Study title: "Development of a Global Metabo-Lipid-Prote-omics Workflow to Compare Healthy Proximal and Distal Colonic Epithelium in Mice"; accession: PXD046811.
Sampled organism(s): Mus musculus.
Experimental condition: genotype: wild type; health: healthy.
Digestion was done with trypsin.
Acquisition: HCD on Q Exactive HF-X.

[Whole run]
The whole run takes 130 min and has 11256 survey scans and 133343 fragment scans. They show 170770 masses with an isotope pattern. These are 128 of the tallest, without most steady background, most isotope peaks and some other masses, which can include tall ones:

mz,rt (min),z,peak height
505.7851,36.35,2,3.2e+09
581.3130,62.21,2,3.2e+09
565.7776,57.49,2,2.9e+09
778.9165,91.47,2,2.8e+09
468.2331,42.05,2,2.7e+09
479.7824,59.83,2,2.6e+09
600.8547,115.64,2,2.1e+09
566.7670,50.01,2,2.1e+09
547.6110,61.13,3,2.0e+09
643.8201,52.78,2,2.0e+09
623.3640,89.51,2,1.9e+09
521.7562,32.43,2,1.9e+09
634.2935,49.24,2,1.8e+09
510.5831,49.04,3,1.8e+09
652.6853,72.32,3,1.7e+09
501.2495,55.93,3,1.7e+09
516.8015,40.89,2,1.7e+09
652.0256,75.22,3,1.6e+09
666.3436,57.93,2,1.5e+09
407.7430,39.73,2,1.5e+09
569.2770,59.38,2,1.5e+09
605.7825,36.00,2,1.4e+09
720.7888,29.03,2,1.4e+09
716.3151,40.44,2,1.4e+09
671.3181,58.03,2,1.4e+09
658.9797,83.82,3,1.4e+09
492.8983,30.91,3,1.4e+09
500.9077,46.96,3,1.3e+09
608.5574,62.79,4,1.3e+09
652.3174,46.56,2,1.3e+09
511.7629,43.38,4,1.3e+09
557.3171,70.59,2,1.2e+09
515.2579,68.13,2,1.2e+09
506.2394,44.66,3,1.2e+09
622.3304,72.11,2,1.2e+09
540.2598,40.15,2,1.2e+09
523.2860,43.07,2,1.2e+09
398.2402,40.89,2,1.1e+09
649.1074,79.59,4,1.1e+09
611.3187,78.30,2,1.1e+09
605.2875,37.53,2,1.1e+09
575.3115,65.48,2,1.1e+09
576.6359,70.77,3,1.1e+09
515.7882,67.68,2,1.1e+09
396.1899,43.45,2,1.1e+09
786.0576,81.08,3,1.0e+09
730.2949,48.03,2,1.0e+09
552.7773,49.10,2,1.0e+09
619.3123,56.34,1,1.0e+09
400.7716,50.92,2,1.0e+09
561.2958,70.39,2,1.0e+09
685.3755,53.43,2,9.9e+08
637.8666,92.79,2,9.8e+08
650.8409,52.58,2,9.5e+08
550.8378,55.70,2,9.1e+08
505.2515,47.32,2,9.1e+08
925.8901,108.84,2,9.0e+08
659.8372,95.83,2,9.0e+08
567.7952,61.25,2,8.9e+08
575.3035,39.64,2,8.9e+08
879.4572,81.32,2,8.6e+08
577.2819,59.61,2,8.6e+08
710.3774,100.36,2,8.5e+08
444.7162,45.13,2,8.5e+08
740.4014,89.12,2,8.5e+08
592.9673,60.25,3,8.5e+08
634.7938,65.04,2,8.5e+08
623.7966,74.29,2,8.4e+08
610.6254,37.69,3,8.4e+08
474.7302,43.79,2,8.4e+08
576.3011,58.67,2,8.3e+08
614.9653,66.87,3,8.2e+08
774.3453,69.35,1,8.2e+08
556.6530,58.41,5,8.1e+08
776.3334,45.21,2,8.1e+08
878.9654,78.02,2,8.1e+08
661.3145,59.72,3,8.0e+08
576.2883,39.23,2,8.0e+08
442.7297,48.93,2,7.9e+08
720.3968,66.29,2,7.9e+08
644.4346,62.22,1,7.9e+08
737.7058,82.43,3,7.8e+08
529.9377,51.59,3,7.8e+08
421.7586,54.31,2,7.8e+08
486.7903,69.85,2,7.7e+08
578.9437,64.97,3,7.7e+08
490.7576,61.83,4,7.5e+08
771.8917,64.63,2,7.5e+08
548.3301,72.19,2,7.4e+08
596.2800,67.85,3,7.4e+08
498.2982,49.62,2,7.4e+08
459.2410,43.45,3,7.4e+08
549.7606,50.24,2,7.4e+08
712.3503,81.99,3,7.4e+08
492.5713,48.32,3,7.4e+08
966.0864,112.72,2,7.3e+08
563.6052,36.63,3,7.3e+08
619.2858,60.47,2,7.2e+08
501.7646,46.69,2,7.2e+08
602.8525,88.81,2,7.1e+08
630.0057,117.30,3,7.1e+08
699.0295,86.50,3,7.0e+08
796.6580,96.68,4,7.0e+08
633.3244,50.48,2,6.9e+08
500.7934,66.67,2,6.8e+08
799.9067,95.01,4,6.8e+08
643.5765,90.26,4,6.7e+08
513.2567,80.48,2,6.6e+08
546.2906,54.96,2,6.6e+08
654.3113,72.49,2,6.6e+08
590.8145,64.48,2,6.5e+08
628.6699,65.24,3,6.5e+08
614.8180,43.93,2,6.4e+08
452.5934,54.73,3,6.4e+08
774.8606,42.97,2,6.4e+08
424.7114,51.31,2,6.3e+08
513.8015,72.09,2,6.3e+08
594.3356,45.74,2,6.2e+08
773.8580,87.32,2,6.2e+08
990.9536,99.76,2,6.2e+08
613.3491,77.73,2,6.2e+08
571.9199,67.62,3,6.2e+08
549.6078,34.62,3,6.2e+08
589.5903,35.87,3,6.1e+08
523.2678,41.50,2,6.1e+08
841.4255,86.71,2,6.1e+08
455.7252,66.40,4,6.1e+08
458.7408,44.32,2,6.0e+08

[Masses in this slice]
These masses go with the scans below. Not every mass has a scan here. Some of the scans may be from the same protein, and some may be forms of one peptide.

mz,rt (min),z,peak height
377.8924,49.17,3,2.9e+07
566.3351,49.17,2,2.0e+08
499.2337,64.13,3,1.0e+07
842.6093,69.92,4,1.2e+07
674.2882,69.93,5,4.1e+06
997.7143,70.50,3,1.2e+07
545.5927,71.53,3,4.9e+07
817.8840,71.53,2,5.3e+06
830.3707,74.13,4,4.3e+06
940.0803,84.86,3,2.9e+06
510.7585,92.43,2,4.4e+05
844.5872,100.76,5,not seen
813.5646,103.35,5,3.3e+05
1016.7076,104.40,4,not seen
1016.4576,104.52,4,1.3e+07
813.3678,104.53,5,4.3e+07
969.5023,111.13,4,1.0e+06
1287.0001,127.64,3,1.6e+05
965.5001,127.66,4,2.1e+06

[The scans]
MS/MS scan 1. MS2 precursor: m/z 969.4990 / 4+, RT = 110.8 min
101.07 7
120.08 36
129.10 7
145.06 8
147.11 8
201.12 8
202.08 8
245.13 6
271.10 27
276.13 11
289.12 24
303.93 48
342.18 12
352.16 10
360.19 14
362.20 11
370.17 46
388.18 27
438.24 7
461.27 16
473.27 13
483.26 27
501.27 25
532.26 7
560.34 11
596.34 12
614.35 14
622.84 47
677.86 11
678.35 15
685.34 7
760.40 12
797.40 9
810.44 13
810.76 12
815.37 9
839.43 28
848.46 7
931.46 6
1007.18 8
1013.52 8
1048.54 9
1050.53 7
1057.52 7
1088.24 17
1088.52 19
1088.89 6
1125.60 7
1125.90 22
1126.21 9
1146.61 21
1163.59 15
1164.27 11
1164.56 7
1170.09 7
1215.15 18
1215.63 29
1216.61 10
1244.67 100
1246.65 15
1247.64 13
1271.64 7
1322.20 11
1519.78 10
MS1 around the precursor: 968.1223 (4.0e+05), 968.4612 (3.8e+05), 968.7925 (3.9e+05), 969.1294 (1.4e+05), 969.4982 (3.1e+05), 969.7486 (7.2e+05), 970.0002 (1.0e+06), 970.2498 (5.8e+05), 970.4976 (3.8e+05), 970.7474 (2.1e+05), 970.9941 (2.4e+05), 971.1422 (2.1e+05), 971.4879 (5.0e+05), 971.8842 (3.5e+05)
Identified fragments:
147.11 y1 +K
362.20 y3 +NT
461.27 y4 +V
560.34 y5 +V
1244.67 y11
622.84 y11^2+
1519.78 y13 +FQ
760.40 y13^2+
1048.54 y19^2+
1215.15 y22^2+ +PHV
1322.20 y24^2+ +TL
1125.60 y30^3+
145.06 b2 +SG
202.08 b3 +G
289.12 b4 +S
388.18 b5 +V
501.27 b6 +L
614.35 b7 +L
129.10 y1-18
677.86 y12-18^2+
678.35 y12-17^2+
271.10 b4-18
370.17 b5-18
483.26 b6-18
596.34 b7-18
839.43 b9-18
1170.09 b23-17^2+
360.19 a5
473.27 a6
201.12 VT internal
276.13 FQ internal
101.07 immonium Q
120.08 immonium F
What it could be:
1. SGGSVLLNEM[+15.9949]EVTLPHVAASFSIFQPSSYHIVVNTK (high, 90%)
From: Mucin-2 (Muc2, Q80Z19)

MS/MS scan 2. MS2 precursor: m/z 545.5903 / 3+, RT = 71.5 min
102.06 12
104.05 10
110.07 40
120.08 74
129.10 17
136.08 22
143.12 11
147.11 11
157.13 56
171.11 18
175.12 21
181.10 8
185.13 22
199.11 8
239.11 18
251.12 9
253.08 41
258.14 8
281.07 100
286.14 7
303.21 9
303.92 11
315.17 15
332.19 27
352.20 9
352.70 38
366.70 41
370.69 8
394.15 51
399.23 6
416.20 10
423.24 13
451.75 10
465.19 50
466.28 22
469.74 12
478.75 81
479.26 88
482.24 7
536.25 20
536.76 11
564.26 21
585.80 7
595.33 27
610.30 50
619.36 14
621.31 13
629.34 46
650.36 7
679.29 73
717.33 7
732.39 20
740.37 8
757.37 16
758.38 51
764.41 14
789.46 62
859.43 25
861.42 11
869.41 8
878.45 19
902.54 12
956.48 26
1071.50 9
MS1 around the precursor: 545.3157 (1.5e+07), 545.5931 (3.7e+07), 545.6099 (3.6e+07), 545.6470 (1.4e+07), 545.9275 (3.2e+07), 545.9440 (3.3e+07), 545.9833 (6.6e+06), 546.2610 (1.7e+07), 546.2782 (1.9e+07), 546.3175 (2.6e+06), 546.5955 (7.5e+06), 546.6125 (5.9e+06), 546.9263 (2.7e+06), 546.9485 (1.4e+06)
Identified fragments:
175.12 y1 +R
303.21 y2 +K
466.28 y3 +Y
629.34 y4 +Y
315.17 y4^2+
758.38 y5 +E
859.43 y6 +T
956.48 y7 +P
478.75 y7^2+
1071.50 y8 +D
585.80 y9^2+ +V
621.31 y10^2+ +A
281.07 b2 +C[+39.9949]H
394.15 b3 +L
465.19 b4 +A
564.26 b5 +V
679.29 b6 +D
740.37 y5-18
370.69 y5-18^2+
469.74 y7-18^2+
253.08 a2
143.12 AV-28 internal
157.13 LA-28 internal
171.11 AV internal
181.10 PT-18 internal
185.13 LA internal
199.11 PT internal
286.14 AVD internal
399.23 LAVD internal
102.06 immonium E
110.07 immonium H
136.08 immonium Y
What it could be:
1. C[+39.9949]HLAVDPTEYYKR (moderate, 75%)
2. anything else (very low, 25%)
From: Mucin-2 (Muc2, Q80Z19), if the peptide is right

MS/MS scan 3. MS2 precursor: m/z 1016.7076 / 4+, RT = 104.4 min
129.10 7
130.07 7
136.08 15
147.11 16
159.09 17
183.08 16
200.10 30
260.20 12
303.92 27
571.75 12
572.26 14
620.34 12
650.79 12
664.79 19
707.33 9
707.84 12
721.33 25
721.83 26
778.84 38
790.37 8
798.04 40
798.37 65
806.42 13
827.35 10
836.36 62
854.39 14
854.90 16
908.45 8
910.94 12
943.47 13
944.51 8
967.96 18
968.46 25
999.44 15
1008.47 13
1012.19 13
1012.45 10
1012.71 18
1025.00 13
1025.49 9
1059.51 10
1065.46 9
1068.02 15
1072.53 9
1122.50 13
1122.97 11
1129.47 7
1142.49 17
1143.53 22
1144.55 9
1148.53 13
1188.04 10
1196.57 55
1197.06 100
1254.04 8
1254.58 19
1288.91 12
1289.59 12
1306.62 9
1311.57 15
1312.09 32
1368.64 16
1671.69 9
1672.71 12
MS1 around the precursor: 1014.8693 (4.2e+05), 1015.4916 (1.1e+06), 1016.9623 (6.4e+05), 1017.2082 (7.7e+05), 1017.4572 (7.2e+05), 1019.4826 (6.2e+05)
Identified fragments:
147.11 y1 +K
260.20 y2 +L
620.34 y5 +C[+57.0215]SL
806.42 y6 +W
943.47 y7 +H
1072.53 y8 +E
1306.62 y10 +YA
854.39 y14^2+
910.94 y15^2+ +I
968.46 y16^2+ +N[+0.9840]
1025.00 y17^2+ +L
1148.53 y19^2+ +C[+57.0215]S
1197.06 y20^2+ +P
798.37 y20^3+
1254.58 y21^2+ +D
1312.09 y22^2+ +D
1368.64 y23^2+ +L
1288.91 y32^3+
200.10 b2 +AQ
1142.49 b10
571.75 b10^2+
664.79 b11^2+ +W
721.33 b12^2+ +L
778.84 b13^2+ +D
1671.69 b14 +D
836.36 b14^2+
129.10 y1-18
1289.59 y10-17
1059.51 y18-18^2+
1188.04 y20-18^2+
183.08 b2-17
827.35 b14-18^2+
1012.19 parent-18^4+
1012.45 parent-17^4+
136.08 immonium Y
159.09 immonium W
572.26 b10^2+ M+1
721.83 b12^2+ M+1
854.90 y14^2+ M+1
1012.71 parent-17^4+ M+1
1672.71 b14 M+1
What it could be:
1. AQSSC[+57.0215]HDKLDWLDDPC[+57.0215]SLN[+0.9840]IESANYAEHWC[+57.0215]SLLK (very low, 30%)
2. AQSSC[+57.0215]HDKLDWLDDPC[+57.0215]SLNIESANYAEHWC[+57.0215]SLLK via the M+1 peak (very low, 30%)
3. AQSSC[+57.0215]HDKLDWLDDPC[+57.0215]SLNIESAN[+0.9840]YAEHWC[+57.0215]SLLK (very low, 25%)
From: Mucin-2 (Muc2, Q80Z19)

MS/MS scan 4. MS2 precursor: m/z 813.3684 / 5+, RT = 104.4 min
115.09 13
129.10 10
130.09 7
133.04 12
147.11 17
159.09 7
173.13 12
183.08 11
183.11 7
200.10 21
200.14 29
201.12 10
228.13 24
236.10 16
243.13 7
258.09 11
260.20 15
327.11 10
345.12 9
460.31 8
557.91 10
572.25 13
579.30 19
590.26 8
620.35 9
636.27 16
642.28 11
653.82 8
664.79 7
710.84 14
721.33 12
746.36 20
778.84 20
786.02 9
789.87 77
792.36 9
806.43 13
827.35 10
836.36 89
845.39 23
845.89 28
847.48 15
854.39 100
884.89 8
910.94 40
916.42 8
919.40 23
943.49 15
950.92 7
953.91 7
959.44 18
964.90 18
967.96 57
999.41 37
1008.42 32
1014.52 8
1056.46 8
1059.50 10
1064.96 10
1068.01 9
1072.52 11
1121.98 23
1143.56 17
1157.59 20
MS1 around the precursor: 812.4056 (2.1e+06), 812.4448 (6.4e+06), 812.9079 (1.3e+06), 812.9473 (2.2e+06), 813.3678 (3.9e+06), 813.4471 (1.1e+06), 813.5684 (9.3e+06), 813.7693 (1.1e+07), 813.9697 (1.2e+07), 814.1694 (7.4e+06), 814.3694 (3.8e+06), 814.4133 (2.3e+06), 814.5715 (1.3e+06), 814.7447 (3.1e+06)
Identified fragments:
147.11 y1 +K
260.20 y2 +L
460.31 y4 +SL
620.35 y5 +C[+57.0215]
806.43 y6 +W
943.49 y7 +H
1072.52 y8 +E
1143.56 y9 +A
653.82 y10^2+ +Y
710.84 y11^2+ +N
746.36 y12^2+ +A
789.87 y13^2+ +S
854.39 y14^2+ +E
910.94 y15^2+ +I
967.96 y16^2+ +N
1068.01 y18^2+ +SL
200.10 b2 +AQ
664.79 b11^2+
721.33 b12^2+ +L
778.84 b13^2+ +D
836.36 b14^2+ +D
557.91 b14^3+
884.89 b15^2+ +P
590.26 b15^3+
964.90 b16^2+ +C[+57.0215]
1008.42 b17^2+ +S
1064.96 b18^2+ +L
1121.98 b19^2+ +N
786.02 b20^3+ +I
129.10 y1-18
130.09 y1-17
845.39 y14-18^2+
845.89 y14-17^2+
959.44 y16-17^2+
1059.50 y18-17^2+
183.08 b2-17
827.35 b14-18^2+
999.41 b17-18^2+
173.13 SL-28 internal
183.11 SL-18 internal
200.14 LN-28 internal
201.12 SL internal
228.13 LN internal
243.13 IE internal
258.09 PC[+57.0215] internal
327.11 PC[+57.0215]S-18 internal
345.12 PC[+57.0215]S internal
572.25 PC[+57.0215]SLN internal
133.04 immonium C(cam)
159.09 immonium W
What it could be:
1. AQSSC[+57.0215]HDKLDWLDDPC[+57.0215]SLNIESANYAEHWC[+57.0215]SLLK (very high, 99%)
From: Mucin-2 (Muc2, Q80Z19)

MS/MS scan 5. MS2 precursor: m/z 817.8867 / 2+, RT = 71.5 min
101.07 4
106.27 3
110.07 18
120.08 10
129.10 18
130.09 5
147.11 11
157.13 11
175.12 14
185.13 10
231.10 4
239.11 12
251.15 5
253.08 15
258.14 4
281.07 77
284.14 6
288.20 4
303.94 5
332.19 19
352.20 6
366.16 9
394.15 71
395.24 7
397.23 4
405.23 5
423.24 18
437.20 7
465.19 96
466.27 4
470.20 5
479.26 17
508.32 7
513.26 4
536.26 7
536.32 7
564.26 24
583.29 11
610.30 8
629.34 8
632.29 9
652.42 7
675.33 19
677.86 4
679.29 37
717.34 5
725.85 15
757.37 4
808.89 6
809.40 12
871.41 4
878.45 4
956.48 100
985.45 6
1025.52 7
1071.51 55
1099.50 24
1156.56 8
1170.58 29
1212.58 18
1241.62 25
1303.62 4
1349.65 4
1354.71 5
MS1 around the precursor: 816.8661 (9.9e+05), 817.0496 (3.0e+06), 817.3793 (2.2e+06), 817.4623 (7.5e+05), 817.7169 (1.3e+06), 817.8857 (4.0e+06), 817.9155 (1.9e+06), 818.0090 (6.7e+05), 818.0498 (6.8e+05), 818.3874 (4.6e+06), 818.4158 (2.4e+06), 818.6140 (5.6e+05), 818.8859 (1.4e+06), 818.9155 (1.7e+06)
Identified fragments:
175.12 y1 +R
466.27 y3 +YK
629.34 y4 +Y
956.48 y7 +PTE
1071.51 y8 +D
536.26 y8^2+
1170.58 y9 +V
1241.62 y10 +A
1354.71 y11 +L
677.86 y11^2+
281.07 b2 +C[+39.9949]H
394.15 b3 +L
465.19 b4 +A
564.26 b5 +V
679.29 b6 +D
253.08 a2
366.16 a3
437.20 a4
157.13 LA-28 internal
185.13 LA internal
231.10 TE internal
251.15 HL internal
110.07 immonium H
What it could be:
1. C[+39.9949]HLAVDPTEYYKR (moderate, 75%)
2. anything else (very low, 25%)
From: Mucin-2 (Muc2, Q80Z19), if the peptide is right

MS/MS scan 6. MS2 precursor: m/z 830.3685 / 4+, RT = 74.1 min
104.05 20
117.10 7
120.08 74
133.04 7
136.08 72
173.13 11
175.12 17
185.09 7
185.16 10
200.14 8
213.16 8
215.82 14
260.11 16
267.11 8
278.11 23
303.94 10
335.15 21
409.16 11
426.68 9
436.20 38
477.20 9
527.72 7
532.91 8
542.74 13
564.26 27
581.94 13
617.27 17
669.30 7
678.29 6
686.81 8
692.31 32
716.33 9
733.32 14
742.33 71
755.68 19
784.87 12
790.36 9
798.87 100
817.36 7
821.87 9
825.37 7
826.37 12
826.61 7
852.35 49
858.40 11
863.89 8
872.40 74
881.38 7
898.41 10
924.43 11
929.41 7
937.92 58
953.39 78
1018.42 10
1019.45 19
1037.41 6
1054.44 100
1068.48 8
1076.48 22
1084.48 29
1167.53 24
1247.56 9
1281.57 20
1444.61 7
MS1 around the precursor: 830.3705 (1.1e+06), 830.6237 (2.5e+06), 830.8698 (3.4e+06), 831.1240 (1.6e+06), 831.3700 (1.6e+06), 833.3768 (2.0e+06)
Identified fragments:
175.12 y1 +R
335.15 y2 +C[+57.0215]
436.20 y3 +T
564.26 y4 +Q
692.31 y5 +Q
852.35 y6 +C[+57.0215]
426.68 y6^2+
953.39 y7 +T
477.20 y7^2+
1054.44 y8 +T
527.72 y8^2+
1167.53 y9 +L
1281.57 y10 +N
1444.61 y11 +Y
260.11 b2 +VC[+57.0215]
617.27 b5 +NKD
716.33 b6 +V
924.43 b8 +HA
542.74 b9^2+ +C[+57.0215]
678.29 b12^2+ +PSS
742.33 b13^2+ +Q
798.87 b14^2+ +I
532.91 b14^3+
872.40 b15^2+ +F
581.94 b15^3+
937.92 b16^2+ +M
1019.45 b17^2+ +Y
1076.48 b18^2+ +N
755.68 b19^3+ +L
1037.41 y8-17
669.30 b12-18^2+
733.32 b13-18^2+
790.36 b14-17^2+
863.89 b15-17^2+
929.41 b16-17^2+
185.09 PS internal
278.11 YN internal
409.16 MYN internal
104.05 immonium M
120.08 immonium F
133.04 immonium C(cam)
136.08 immonium Y
What it could be:
1. VC[+57.0215]NKDVHAC[+57.0215]PSSQIFMYNLTTC[+57.0215]QQTC[+57.0215]R (very high, 99%)
From: Mucin-2 (Muc2, Q80Z19)

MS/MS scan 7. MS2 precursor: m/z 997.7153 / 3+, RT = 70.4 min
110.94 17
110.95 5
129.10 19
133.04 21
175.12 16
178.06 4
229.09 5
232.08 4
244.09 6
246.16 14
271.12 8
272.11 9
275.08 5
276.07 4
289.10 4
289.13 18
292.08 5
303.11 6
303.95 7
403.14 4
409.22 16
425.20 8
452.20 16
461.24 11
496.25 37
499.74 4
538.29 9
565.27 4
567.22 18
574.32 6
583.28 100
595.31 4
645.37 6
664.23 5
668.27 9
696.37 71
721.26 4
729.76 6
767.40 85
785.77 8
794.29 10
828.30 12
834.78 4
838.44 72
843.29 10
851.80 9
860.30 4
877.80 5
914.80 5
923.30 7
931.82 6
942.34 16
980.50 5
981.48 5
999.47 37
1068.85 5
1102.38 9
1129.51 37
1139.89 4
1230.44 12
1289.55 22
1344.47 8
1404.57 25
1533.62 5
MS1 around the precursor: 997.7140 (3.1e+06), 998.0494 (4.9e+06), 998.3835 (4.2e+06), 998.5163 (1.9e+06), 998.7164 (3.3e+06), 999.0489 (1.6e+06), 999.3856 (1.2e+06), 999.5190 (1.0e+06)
Identified fragments:
175.12 y1 +R
246.16 y2 +A
409.22 y3 +Y
496.25 y4 +S
583.28 y5 +S
696.37 y6 +L
767.40 y7 +A
838.44 y8 +A
499.74 y9^2+ +C[+57.0215]
1129.51 y10 +M
1289.55 y11 +C[+57.0215]
1404.57 y12 +D
1533.62 y13 +E
289.13 b2 +C[+57.0215]K
452.20 b3 +Y
567.22 b4 +D
668.27 b5 +T
828.30 b6 +C[+57.0215]
942.34 b7 +N
1102.38 b8 +C[+57.0215]
1230.44 b9 +Q
1344.47 b10 +N
729.76 b11^2+ +N
794.29 b12^2+ +E
851.80 b13^2+ +D
931.82 b14^2+ +C[+57.0215]
271.12 b2-18
272.11 b2-17
664.23 b10-17^2+
721.26 b11-17^2+
785.77 b12-17^2+
843.29 b13-17^2+
923.30 b14-17^2+
1068.85 b16-17^2+
133.04 a1
229.09 NN internal
232.08 C[+57.0215]A internal
244.09 NE internal
275.08 C[+57.0215]N internal
276.07 DC[+57.0215] internal
289.10 C[+57.0215]Q internal
292.08 C[+57.0215]M internal
303.11 C[+57.0215]AA internal
403.14 NC[+57.0215]Q internal
What it could be:
1. C[+57.0215]KYDTC[+57.0215]NC[+57.0215]QNNEDC[+57.0215]MC[+57.0215]AALSSYAR (very high, 99%)
From: Mucin-2 (Muc2, Q80Z19)

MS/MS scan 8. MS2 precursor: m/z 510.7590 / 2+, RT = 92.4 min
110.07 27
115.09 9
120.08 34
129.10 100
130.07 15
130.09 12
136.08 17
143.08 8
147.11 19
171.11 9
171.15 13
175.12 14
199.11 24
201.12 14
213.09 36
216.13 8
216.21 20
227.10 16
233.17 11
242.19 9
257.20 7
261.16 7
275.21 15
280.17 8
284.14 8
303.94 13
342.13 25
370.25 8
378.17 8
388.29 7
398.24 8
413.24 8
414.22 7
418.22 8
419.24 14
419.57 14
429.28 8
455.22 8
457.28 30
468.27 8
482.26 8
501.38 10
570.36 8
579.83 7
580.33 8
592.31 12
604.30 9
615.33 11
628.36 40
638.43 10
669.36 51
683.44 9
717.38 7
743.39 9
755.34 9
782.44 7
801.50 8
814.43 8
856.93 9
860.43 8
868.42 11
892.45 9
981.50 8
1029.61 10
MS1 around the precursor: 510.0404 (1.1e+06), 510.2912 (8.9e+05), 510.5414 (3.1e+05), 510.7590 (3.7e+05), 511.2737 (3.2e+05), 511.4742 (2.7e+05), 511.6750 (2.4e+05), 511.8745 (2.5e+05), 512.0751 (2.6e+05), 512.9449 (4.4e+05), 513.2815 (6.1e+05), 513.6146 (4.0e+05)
Identified fragments:
175.12 y1 +R
418.22 y3 +GW
604.30 y4 +W
717.38 y5 +L
482.26 y7^2+ +VM[+15.9949]
129.10 a2
What it could be:
1. GVM[+15.9949]LWGWR (very high, 99%)
From: Mucin-2 (Muc2, Q80Z19)

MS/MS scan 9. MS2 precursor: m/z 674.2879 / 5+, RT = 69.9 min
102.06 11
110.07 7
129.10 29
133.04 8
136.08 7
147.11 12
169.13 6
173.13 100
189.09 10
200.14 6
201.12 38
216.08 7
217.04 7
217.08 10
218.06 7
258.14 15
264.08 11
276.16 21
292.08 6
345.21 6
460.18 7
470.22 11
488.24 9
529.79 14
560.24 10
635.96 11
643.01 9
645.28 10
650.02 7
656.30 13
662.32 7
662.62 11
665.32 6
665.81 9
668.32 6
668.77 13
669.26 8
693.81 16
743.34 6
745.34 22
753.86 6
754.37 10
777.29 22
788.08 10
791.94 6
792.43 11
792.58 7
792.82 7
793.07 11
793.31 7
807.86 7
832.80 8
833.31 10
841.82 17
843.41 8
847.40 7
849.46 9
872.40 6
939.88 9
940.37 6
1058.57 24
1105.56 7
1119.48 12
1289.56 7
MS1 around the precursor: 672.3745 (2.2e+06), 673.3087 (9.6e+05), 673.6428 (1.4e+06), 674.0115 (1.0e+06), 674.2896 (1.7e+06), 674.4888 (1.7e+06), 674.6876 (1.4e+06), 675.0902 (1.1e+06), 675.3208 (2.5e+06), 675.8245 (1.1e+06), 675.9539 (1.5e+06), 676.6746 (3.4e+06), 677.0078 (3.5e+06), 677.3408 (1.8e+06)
Identified fragments:
147.11 y1 +K
276.16 y2 +E
1119.48 y9
560.24 y9^2+
668.77 y11^2+ +GC[+57.0215]
777.29 y13^2+ +GC[+57.0215]
841.82 y14^2+ +E
939.88 y16^2+ +PV
201.12 b2 +SL
745.34 b14^2+
843.41 b16^2+ +PV
129.10 y1-18
258.14 y2-18
832.80 y14-18^2+
833.31 y14-17^2+
173.13 a2
189.09 SE-28 internal
217.08 SE internal
218.06 GC[+57.0215] internal
102.06 immonium E
110.07 immonium H
133.04 immonium C(cam)
What it could be:
1. SLSEGDSHC[+57.0215]LKGFAPVEGC[+57.0215]GC[+57.0215]PDHTFMDEK (high, 90%)
From: Mucin-2 (Muc2, Q80Z19)

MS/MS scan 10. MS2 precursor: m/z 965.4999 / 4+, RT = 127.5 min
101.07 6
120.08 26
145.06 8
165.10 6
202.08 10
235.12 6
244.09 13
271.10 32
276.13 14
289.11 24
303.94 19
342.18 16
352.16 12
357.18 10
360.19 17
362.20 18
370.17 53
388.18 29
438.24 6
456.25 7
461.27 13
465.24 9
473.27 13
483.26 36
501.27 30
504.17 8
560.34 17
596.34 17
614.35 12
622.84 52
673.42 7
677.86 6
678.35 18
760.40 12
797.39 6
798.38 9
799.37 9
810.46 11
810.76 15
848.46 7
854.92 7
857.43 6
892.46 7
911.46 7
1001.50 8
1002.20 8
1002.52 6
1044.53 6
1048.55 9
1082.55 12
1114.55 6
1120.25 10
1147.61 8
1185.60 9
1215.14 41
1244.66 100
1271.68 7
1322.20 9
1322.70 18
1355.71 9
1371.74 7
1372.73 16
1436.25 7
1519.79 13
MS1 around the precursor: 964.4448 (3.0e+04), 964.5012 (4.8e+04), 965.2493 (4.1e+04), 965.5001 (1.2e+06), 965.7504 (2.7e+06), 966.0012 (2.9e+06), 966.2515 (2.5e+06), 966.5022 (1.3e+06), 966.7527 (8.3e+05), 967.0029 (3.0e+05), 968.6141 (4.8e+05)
Compared with scan 1, this peptide measures about 16.00 Da lighter. Shared peaks include that scan's y5, y11, y11^2+, y13, y13^2+, y19^2+, y22^2+ and y24^2+. Moved by the same mass, divided by the ion's charge: that scan's y30^3+ to 1120.25.
Identified fragments:
362.20 y3 +NTK
461.27 y4 +V
560.34 y5 +V
673.42 y6 +I
1147.61 y10
1244.66 y11 +P
622.84 y11^2+
1372.73 y12 +Q
1519.79 y13 +F
760.40 y13^2+
1048.55 y19^2+
1215.14 y22^2+ +PHV
1271.68 y23^2+ +L
1322.20 y24^2+ +T
1371.74 y25^2+ +V
1436.25 y26^2+ +E
1044.53 y28^3+ +EM
1082.55 y29^3+ +N
1120.25 y30^3+ +L
145.06 b2 +SG
202.08 b3 +G
289.11 b4 +S
388.18 b5 +V
501.27 b6 +L
614.35 b7 +L
857.43 b9 +NE
1355.71 y12-17
677.86 y12-18^2+
678.35 y12-17^2+
271.10 b4-18
370.17 b5-18
483.26 b6-18
596.34 b7-18
360.19 a5
473.27 a6
235.12 PH internal
244.09 NE internal
276.13 FQ internal
357.18 LNE internal
504.17 NEME internal
101.07 immonium Q
120.08 immonium F
1322.70 y24^2+ M+1
What it could be:
1. SGGSVLLNEMEVTLPHVAASFSIFQPSSYHIVVNTK (very high, 99%)
From: Mucin-2 (Muc2, Q80Z19)

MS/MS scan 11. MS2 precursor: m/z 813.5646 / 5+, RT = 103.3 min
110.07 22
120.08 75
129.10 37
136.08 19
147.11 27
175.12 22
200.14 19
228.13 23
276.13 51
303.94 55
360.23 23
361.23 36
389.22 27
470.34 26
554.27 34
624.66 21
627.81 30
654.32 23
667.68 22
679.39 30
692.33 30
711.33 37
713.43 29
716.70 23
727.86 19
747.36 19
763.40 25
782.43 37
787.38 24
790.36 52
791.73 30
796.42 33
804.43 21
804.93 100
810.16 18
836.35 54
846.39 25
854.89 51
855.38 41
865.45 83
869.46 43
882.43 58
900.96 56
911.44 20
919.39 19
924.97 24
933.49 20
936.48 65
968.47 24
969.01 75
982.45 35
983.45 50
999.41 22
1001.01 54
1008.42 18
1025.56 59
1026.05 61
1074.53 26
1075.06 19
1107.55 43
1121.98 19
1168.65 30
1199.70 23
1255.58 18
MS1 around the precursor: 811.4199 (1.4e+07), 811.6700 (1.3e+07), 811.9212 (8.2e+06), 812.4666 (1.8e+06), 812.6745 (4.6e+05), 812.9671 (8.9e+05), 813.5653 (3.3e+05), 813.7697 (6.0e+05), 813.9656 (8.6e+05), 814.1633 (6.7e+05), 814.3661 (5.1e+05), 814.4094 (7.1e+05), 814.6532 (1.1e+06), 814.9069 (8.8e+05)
Identified fragments:
147.11 y1 +K
711.33 y11^2+
790.36 y13^2+ +SA
854.89 y14^2+ +E
911.44 y15^2+ +I
968.47 y16^2+ +N
836.35 b14^2+
1008.42 b17^2+ +PC[+57.0215]S
1121.98 b19^2+ +LN
129.10 y1-18
846.39 y14-17^2+
999.41 b17-18^2+
810.16 parent-17^5+
110.07 immonium H
136.08 immonium Y
What it could be:
1. AQSSC[+57.0215]HDKLDWLDDPC[+57.0215]SLNIESAN[+0.9840]YAEHWC[+57.0215]SLLK (low, 50%)
2. anything else (low, 50%)
From: Mucin-2 (Muc2, Q80Z19), if the peptide is right

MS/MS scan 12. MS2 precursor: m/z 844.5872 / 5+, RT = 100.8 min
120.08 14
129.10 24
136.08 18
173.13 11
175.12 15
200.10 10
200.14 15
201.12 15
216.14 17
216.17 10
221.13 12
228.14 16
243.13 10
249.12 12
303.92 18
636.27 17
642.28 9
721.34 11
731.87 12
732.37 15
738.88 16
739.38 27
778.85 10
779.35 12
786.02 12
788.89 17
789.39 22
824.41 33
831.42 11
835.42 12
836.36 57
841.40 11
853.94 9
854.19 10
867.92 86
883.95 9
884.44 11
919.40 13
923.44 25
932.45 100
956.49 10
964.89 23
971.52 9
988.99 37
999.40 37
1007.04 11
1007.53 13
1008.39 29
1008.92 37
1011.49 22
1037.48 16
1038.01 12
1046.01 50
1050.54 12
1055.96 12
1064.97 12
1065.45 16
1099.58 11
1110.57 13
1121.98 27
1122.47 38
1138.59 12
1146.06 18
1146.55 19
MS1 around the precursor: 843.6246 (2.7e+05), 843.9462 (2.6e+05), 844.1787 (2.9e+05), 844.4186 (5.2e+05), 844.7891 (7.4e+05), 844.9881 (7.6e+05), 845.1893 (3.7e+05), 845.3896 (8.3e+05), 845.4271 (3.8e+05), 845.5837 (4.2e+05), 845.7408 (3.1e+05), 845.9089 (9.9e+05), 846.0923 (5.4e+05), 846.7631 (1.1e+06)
Compared with scan 4, this peptide measures about 156.09 Da heavier. The peaks in common include scan 4's b12^2+, b13^2+, b14^2+, b16^2+, b17^2+, b18^2+, b19^2+ and b20^3+. Moved by the same mass, divided by the ion's charge: scan 4's y7 to 1099.58 (y8 here), y10^2+ to 731.87 (y11^2+ here), y11^2+ to 788.89 (y12^2+ here), y12^2+ to 824.41 (y13^2+ here), y13^2+ to 867.92 (y14^2+ here).
Identified fragments:
175.12 y1 +R
1099.58 y8
731.87 y11^2+ +YAE
788.89 y12^2+ +N
824.41 y13^2+ +A
867.92 y14^2+ +S
932.45 y15^2+ +E
988.99 y16^2+ +I
1046.01 y17^2+ +N
1146.06 y19^2+ +SL
200.10 b2 +AQ
721.34 b12^2+
778.85 b13^2+ +D
836.36 b14^2+ +D
964.89 b16^2+ +PC[+57.0215]
1008.39 b17^2+ +S
1064.97 b18^2+ +L
1121.98 b19^2+ +N
786.02 b20^3+ +I
200.14 y3-17^2+
923.44 y15-18^2+
1037.48 y17-17^2+
999.40 b17-18^2+
1055.96 b18-18^2+
173.13 SL-28 internal
201.12 SL internal
228.14 LN internal
243.13 IE internal
136.08 immonium Y
732.37 y11^2+ M+1
779.35 b13^2+ M+1
789.39 y12^2+ M+1
What it could be:
1. AQSSC[+57.0215]HDKLDWLDDPC[+57.0215]SLNIESANYAEHWC[+57.0215]SLLKR (high, 90%)
From: Mucin-2 (Muc2, Q80Z19)

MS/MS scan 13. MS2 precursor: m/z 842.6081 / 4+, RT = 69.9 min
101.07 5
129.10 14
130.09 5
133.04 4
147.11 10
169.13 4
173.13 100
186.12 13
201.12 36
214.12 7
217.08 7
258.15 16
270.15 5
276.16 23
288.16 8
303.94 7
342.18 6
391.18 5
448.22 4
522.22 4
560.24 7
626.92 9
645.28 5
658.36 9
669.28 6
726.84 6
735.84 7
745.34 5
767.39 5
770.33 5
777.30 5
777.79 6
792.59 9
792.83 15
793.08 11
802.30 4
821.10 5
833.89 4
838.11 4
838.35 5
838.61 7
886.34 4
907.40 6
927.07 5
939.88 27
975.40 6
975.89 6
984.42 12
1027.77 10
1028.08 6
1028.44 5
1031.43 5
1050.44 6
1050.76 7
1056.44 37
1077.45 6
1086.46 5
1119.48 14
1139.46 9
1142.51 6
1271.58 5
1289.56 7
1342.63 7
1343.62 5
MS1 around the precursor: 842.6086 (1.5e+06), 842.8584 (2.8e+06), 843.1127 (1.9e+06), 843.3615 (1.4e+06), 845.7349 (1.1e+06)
Same neutral mass as scan 9, at another charge and at about the same time. Shared peaks include that scan's b2, b14^2+, y1, y2, y9, y9^2+, y13^2+ and y16^2+.
Identified fragments:
147.11 y1 +K
276.16 y2 +E
391.18 y3 +D
522.22 y4 +M
907.40 y7 +HTF
1119.48 y9 +PD
560.24 y9^2+
777.30 y13^2+
939.88 y16^2+ +PVE
626.92 y16^3+
975.40 y17^2+ +A
1077.45 y19^2+ +GF
927.07 y24^3+
984.42 y26^3+ +GD
1056.44 y28^3+ +SE
792.59 y28^4+
201.12 b2 +SL
288.16 b3 +S
1086.46 b10
1271.58 b12 +KG
745.34 b14^2+ +FA
1031.43 b28^3+
129.10 y1-18
130.09 y1-17
258.15 y2-18
270.15 b3-18
173.13 a2
838.11 parent-18^4+
838.35 parent-17^4+
186.12 KG internal
217.08 SE internal
133.04 immonium C(cam)
What it could be:
1. SLSEGDSHC[+57.0215]LKGFAPVEGC[+57.0215]GC[+57.0215]PDHTFMDEK (very high, 99%)
From: Mucin-2 (Muc2, Q80Z19)

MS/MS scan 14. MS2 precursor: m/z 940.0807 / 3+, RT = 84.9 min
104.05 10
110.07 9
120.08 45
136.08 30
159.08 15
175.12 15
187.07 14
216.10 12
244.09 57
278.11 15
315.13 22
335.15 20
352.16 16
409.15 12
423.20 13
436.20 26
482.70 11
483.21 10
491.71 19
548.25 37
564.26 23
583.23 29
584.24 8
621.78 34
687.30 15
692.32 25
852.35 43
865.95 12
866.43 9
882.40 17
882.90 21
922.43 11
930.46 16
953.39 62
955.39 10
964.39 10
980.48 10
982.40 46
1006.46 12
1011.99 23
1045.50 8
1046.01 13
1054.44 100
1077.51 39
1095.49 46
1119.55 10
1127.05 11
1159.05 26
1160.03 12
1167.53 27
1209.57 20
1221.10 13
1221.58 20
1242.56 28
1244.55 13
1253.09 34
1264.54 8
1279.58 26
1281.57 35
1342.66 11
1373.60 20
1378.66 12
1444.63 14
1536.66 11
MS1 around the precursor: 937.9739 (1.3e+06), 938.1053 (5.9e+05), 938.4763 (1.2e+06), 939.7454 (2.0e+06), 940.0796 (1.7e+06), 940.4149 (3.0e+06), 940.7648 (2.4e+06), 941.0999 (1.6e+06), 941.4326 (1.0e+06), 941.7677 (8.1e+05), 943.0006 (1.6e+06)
Identified fragments:
175.12 y1 +R
335.15 y2 +C[+57.0215]
436.20 y3 +T
564.26 y4 +Q
692.32 y5 +Q
852.35 y6 +C[+57.0215]
953.39 y7 +T
1054.44 y8 +T
1167.53 y9 +L
1281.57 y10 +N
1444.63 y11 +Y
352.16 b3 +DVH
423.20 b4 +A
583.23 b5 +C[+57.0215]
982.40 b9
491.71 b9^2+
1095.49 b10 +I
548.25 b10^2+
1242.56 b11 +F
621.78 b11^2+
1373.60 b12 +M
687.30 b12^2+
1536.66 b13 +Y
882.40 b15^2+ +NL
1264.54 y10-17
964.39 b9-18
482.70 b9-18^2+
216.10 SQ internal
278.11 YN internal
409.15 MYN internal
104.05 immonium M
110.07 immonium H
120.08 immonium F
136.08 immonium Y
882.90 b15^2+ M+1
What it could be:
1. DVHAC[+57.0215]PSSQIFMYNLTTC[+57.0215]QQTC[+57.0215]R via the M+1 peak (very high, 99%)
From: Mucin-2 (Muc2, Q80Z19)

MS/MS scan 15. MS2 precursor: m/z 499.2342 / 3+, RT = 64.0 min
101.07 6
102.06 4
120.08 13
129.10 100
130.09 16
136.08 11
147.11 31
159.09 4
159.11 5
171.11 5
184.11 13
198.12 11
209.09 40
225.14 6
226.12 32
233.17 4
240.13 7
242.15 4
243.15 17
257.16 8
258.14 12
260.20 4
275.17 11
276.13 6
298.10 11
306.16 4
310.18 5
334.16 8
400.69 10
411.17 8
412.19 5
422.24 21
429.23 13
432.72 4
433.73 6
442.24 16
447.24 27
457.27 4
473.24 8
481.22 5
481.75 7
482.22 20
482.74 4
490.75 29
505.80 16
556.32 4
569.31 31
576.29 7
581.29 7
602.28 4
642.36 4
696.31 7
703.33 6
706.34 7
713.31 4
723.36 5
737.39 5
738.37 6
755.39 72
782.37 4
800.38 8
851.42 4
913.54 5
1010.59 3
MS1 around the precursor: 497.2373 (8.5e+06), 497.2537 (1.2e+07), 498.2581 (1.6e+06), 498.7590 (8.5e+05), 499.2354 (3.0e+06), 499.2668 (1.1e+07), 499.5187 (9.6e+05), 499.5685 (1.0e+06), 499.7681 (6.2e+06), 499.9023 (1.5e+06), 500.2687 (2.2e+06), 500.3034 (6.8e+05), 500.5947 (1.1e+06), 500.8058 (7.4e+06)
Identified fragments:
147.11 y1 +K
310.18 y2 +Y
473.24 y3 +Y
602.28 y4 +E
703.33 y5 +T
800.38 y6 +P
400.69 y6^2+
298.10 b2 +C[+57.0215]H
482.22 b4 +LA
581.29 b5 +V
696.31 b6 +D
129.10 y1-18
130.09 y1-17
782.37 y6-18
102.06 immonium E
136.08 immonium Y
What it could be:
1. C[+57.0215]HLAVDPTEYYK (very high, 99%)
From: Mucin-2 (Muc2, Q80Z19)
Likely also present: NKWFFQK (2+), giving b2 243.15, y2 275.17, y3 422.24, b3 429.23, y4 569.31, b4 576.29, b5 723.36, y5 755.39, b6 851.42

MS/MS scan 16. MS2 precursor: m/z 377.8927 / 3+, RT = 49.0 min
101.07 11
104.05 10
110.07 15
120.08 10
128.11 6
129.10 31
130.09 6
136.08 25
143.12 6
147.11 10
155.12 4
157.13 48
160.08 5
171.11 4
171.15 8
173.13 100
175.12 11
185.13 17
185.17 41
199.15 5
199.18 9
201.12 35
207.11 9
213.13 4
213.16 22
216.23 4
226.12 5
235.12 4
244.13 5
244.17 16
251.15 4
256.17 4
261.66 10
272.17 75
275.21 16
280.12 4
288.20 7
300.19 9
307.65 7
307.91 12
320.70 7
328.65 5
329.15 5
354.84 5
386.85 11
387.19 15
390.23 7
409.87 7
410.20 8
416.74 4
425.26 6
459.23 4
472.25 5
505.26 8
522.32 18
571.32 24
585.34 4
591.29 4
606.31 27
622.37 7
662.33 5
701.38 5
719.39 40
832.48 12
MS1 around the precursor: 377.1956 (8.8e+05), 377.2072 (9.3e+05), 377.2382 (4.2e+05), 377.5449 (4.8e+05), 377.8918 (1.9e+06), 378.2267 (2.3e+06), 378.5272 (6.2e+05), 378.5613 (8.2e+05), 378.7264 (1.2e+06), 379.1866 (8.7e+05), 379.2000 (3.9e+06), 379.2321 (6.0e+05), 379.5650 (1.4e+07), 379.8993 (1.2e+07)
Identified fragments:
147.11 y1 +K
275.21 y2 +K
390.23 y3 +D
505.26 y4 +D
606.31 y5 +T
719.39 y6 +L
832.48 y7 +L
416.74 y7^2+
201.12 b2 +TV
300.19 b3 +V
129.10 y1-18
130.09 y1-17
244.13 y4-18^2+
701.38 y6-18
173.13 a2
What it could be:
1. TVVLLTDDKK (very high, 99%)
From: Mucin-2 (Muc2, Q80Z19)

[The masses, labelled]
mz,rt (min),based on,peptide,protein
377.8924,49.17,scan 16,TVVLLTDDKK,Muc2
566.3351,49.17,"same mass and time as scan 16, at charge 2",TVVLLTDDKK,Muc2
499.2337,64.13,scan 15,C[+57.0215]HLAVDPTEYYK,Muc2
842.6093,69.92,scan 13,SLSEGDSHC[+57.0215]LKGFAPVEGC[+57.0215]GC[+57.0215]PDHTFMDEK,Muc2
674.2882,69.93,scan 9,SLSEGDSHC[+57.0215]LKGFAPVEGC[+57.0215]GC[+57.0215]PDHTFMDEK,Muc2
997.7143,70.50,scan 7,C[+57.0215]KYDTC[+57.0215]NC[+57.0215]QNNEDC[+57.0215]MC[+57.0215]AALSSYAR,Muc2
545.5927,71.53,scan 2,C[+39.9949]HLAVDPTEYYKR (uncertain),"Muc2, if the peptide is right"
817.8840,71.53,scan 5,C[+39.9949]HLAVDPTEYYKR (uncertain),"Muc2, if the peptide is right"
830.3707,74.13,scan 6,VC[+57.0215]NKDVHAC[+57.0215]PSSQIFMYNLTTC[+57.0215]QQTC[+57.0215]R,Muc2
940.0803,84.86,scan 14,DVHAC[+57.0215]PSSQIFMYNLTTC[+57.0215]QQTC[+57.0215]R via the M+1 peak,Muc2
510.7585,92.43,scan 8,GVM[+15.9949]LWGWR,Muc2
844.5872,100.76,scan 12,AQSSC[+57.0215]HDKLDWLDDPC[+57.0215]SLNIESANYAEHWC[+57.0215]SLLKR,Muc2
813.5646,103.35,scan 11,AQSSC[+57.0215]HDKLDWLDDPC[+57.0215]SLNIESAN[+0.9840]YAEHWC[+57.0215]SLLK (only a guess),"Muc2, if the peptide is right"
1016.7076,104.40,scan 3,AQSSC[+57.0215]HDKLDWLDDPC[+57.0215]SLN[+0.9840]IESANYAEHWC[+57.0215]SLLK (modification uncertain),Muc2
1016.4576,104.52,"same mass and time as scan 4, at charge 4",AQSSC[+57.0215]HDKLDWLDDPC[+57.0215]SLNIESANYAEHWC[+57.0215]SLLK,Muc2
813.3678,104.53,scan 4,AQSSC[+57.0215]HDKLDWLDDPC[+57.0215]SLNIESANYAEHWC[+57.0215]SLLK,Muc2
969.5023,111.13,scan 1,SGGSVLLNEM[+15.9949]EVTLPHVAASFSIFQPSSYHIVVNTK,Muc2
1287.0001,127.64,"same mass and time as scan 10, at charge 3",SGGSVLLNEMEVTLPHVAASFSIFQPSSYHIVVNTK,Muc2
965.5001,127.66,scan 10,SGGSVLLNEMEVTLPHVAASFSIFQPSSYHIVVNTK,Muc2

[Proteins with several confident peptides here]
- Scans 1, 3, 4, 6, 7, 8, 9, 10, 12, 13, 14, 15 and 16: 10 peptides of Mucin-2 (Muc2, Q80Z19). These scans cover residues 444-453, 460-495, 557-591, 599-610, 612-635, 641-648 and 651-707 of its 4576 residues. Scans 2, 5 and 11 may belong here too.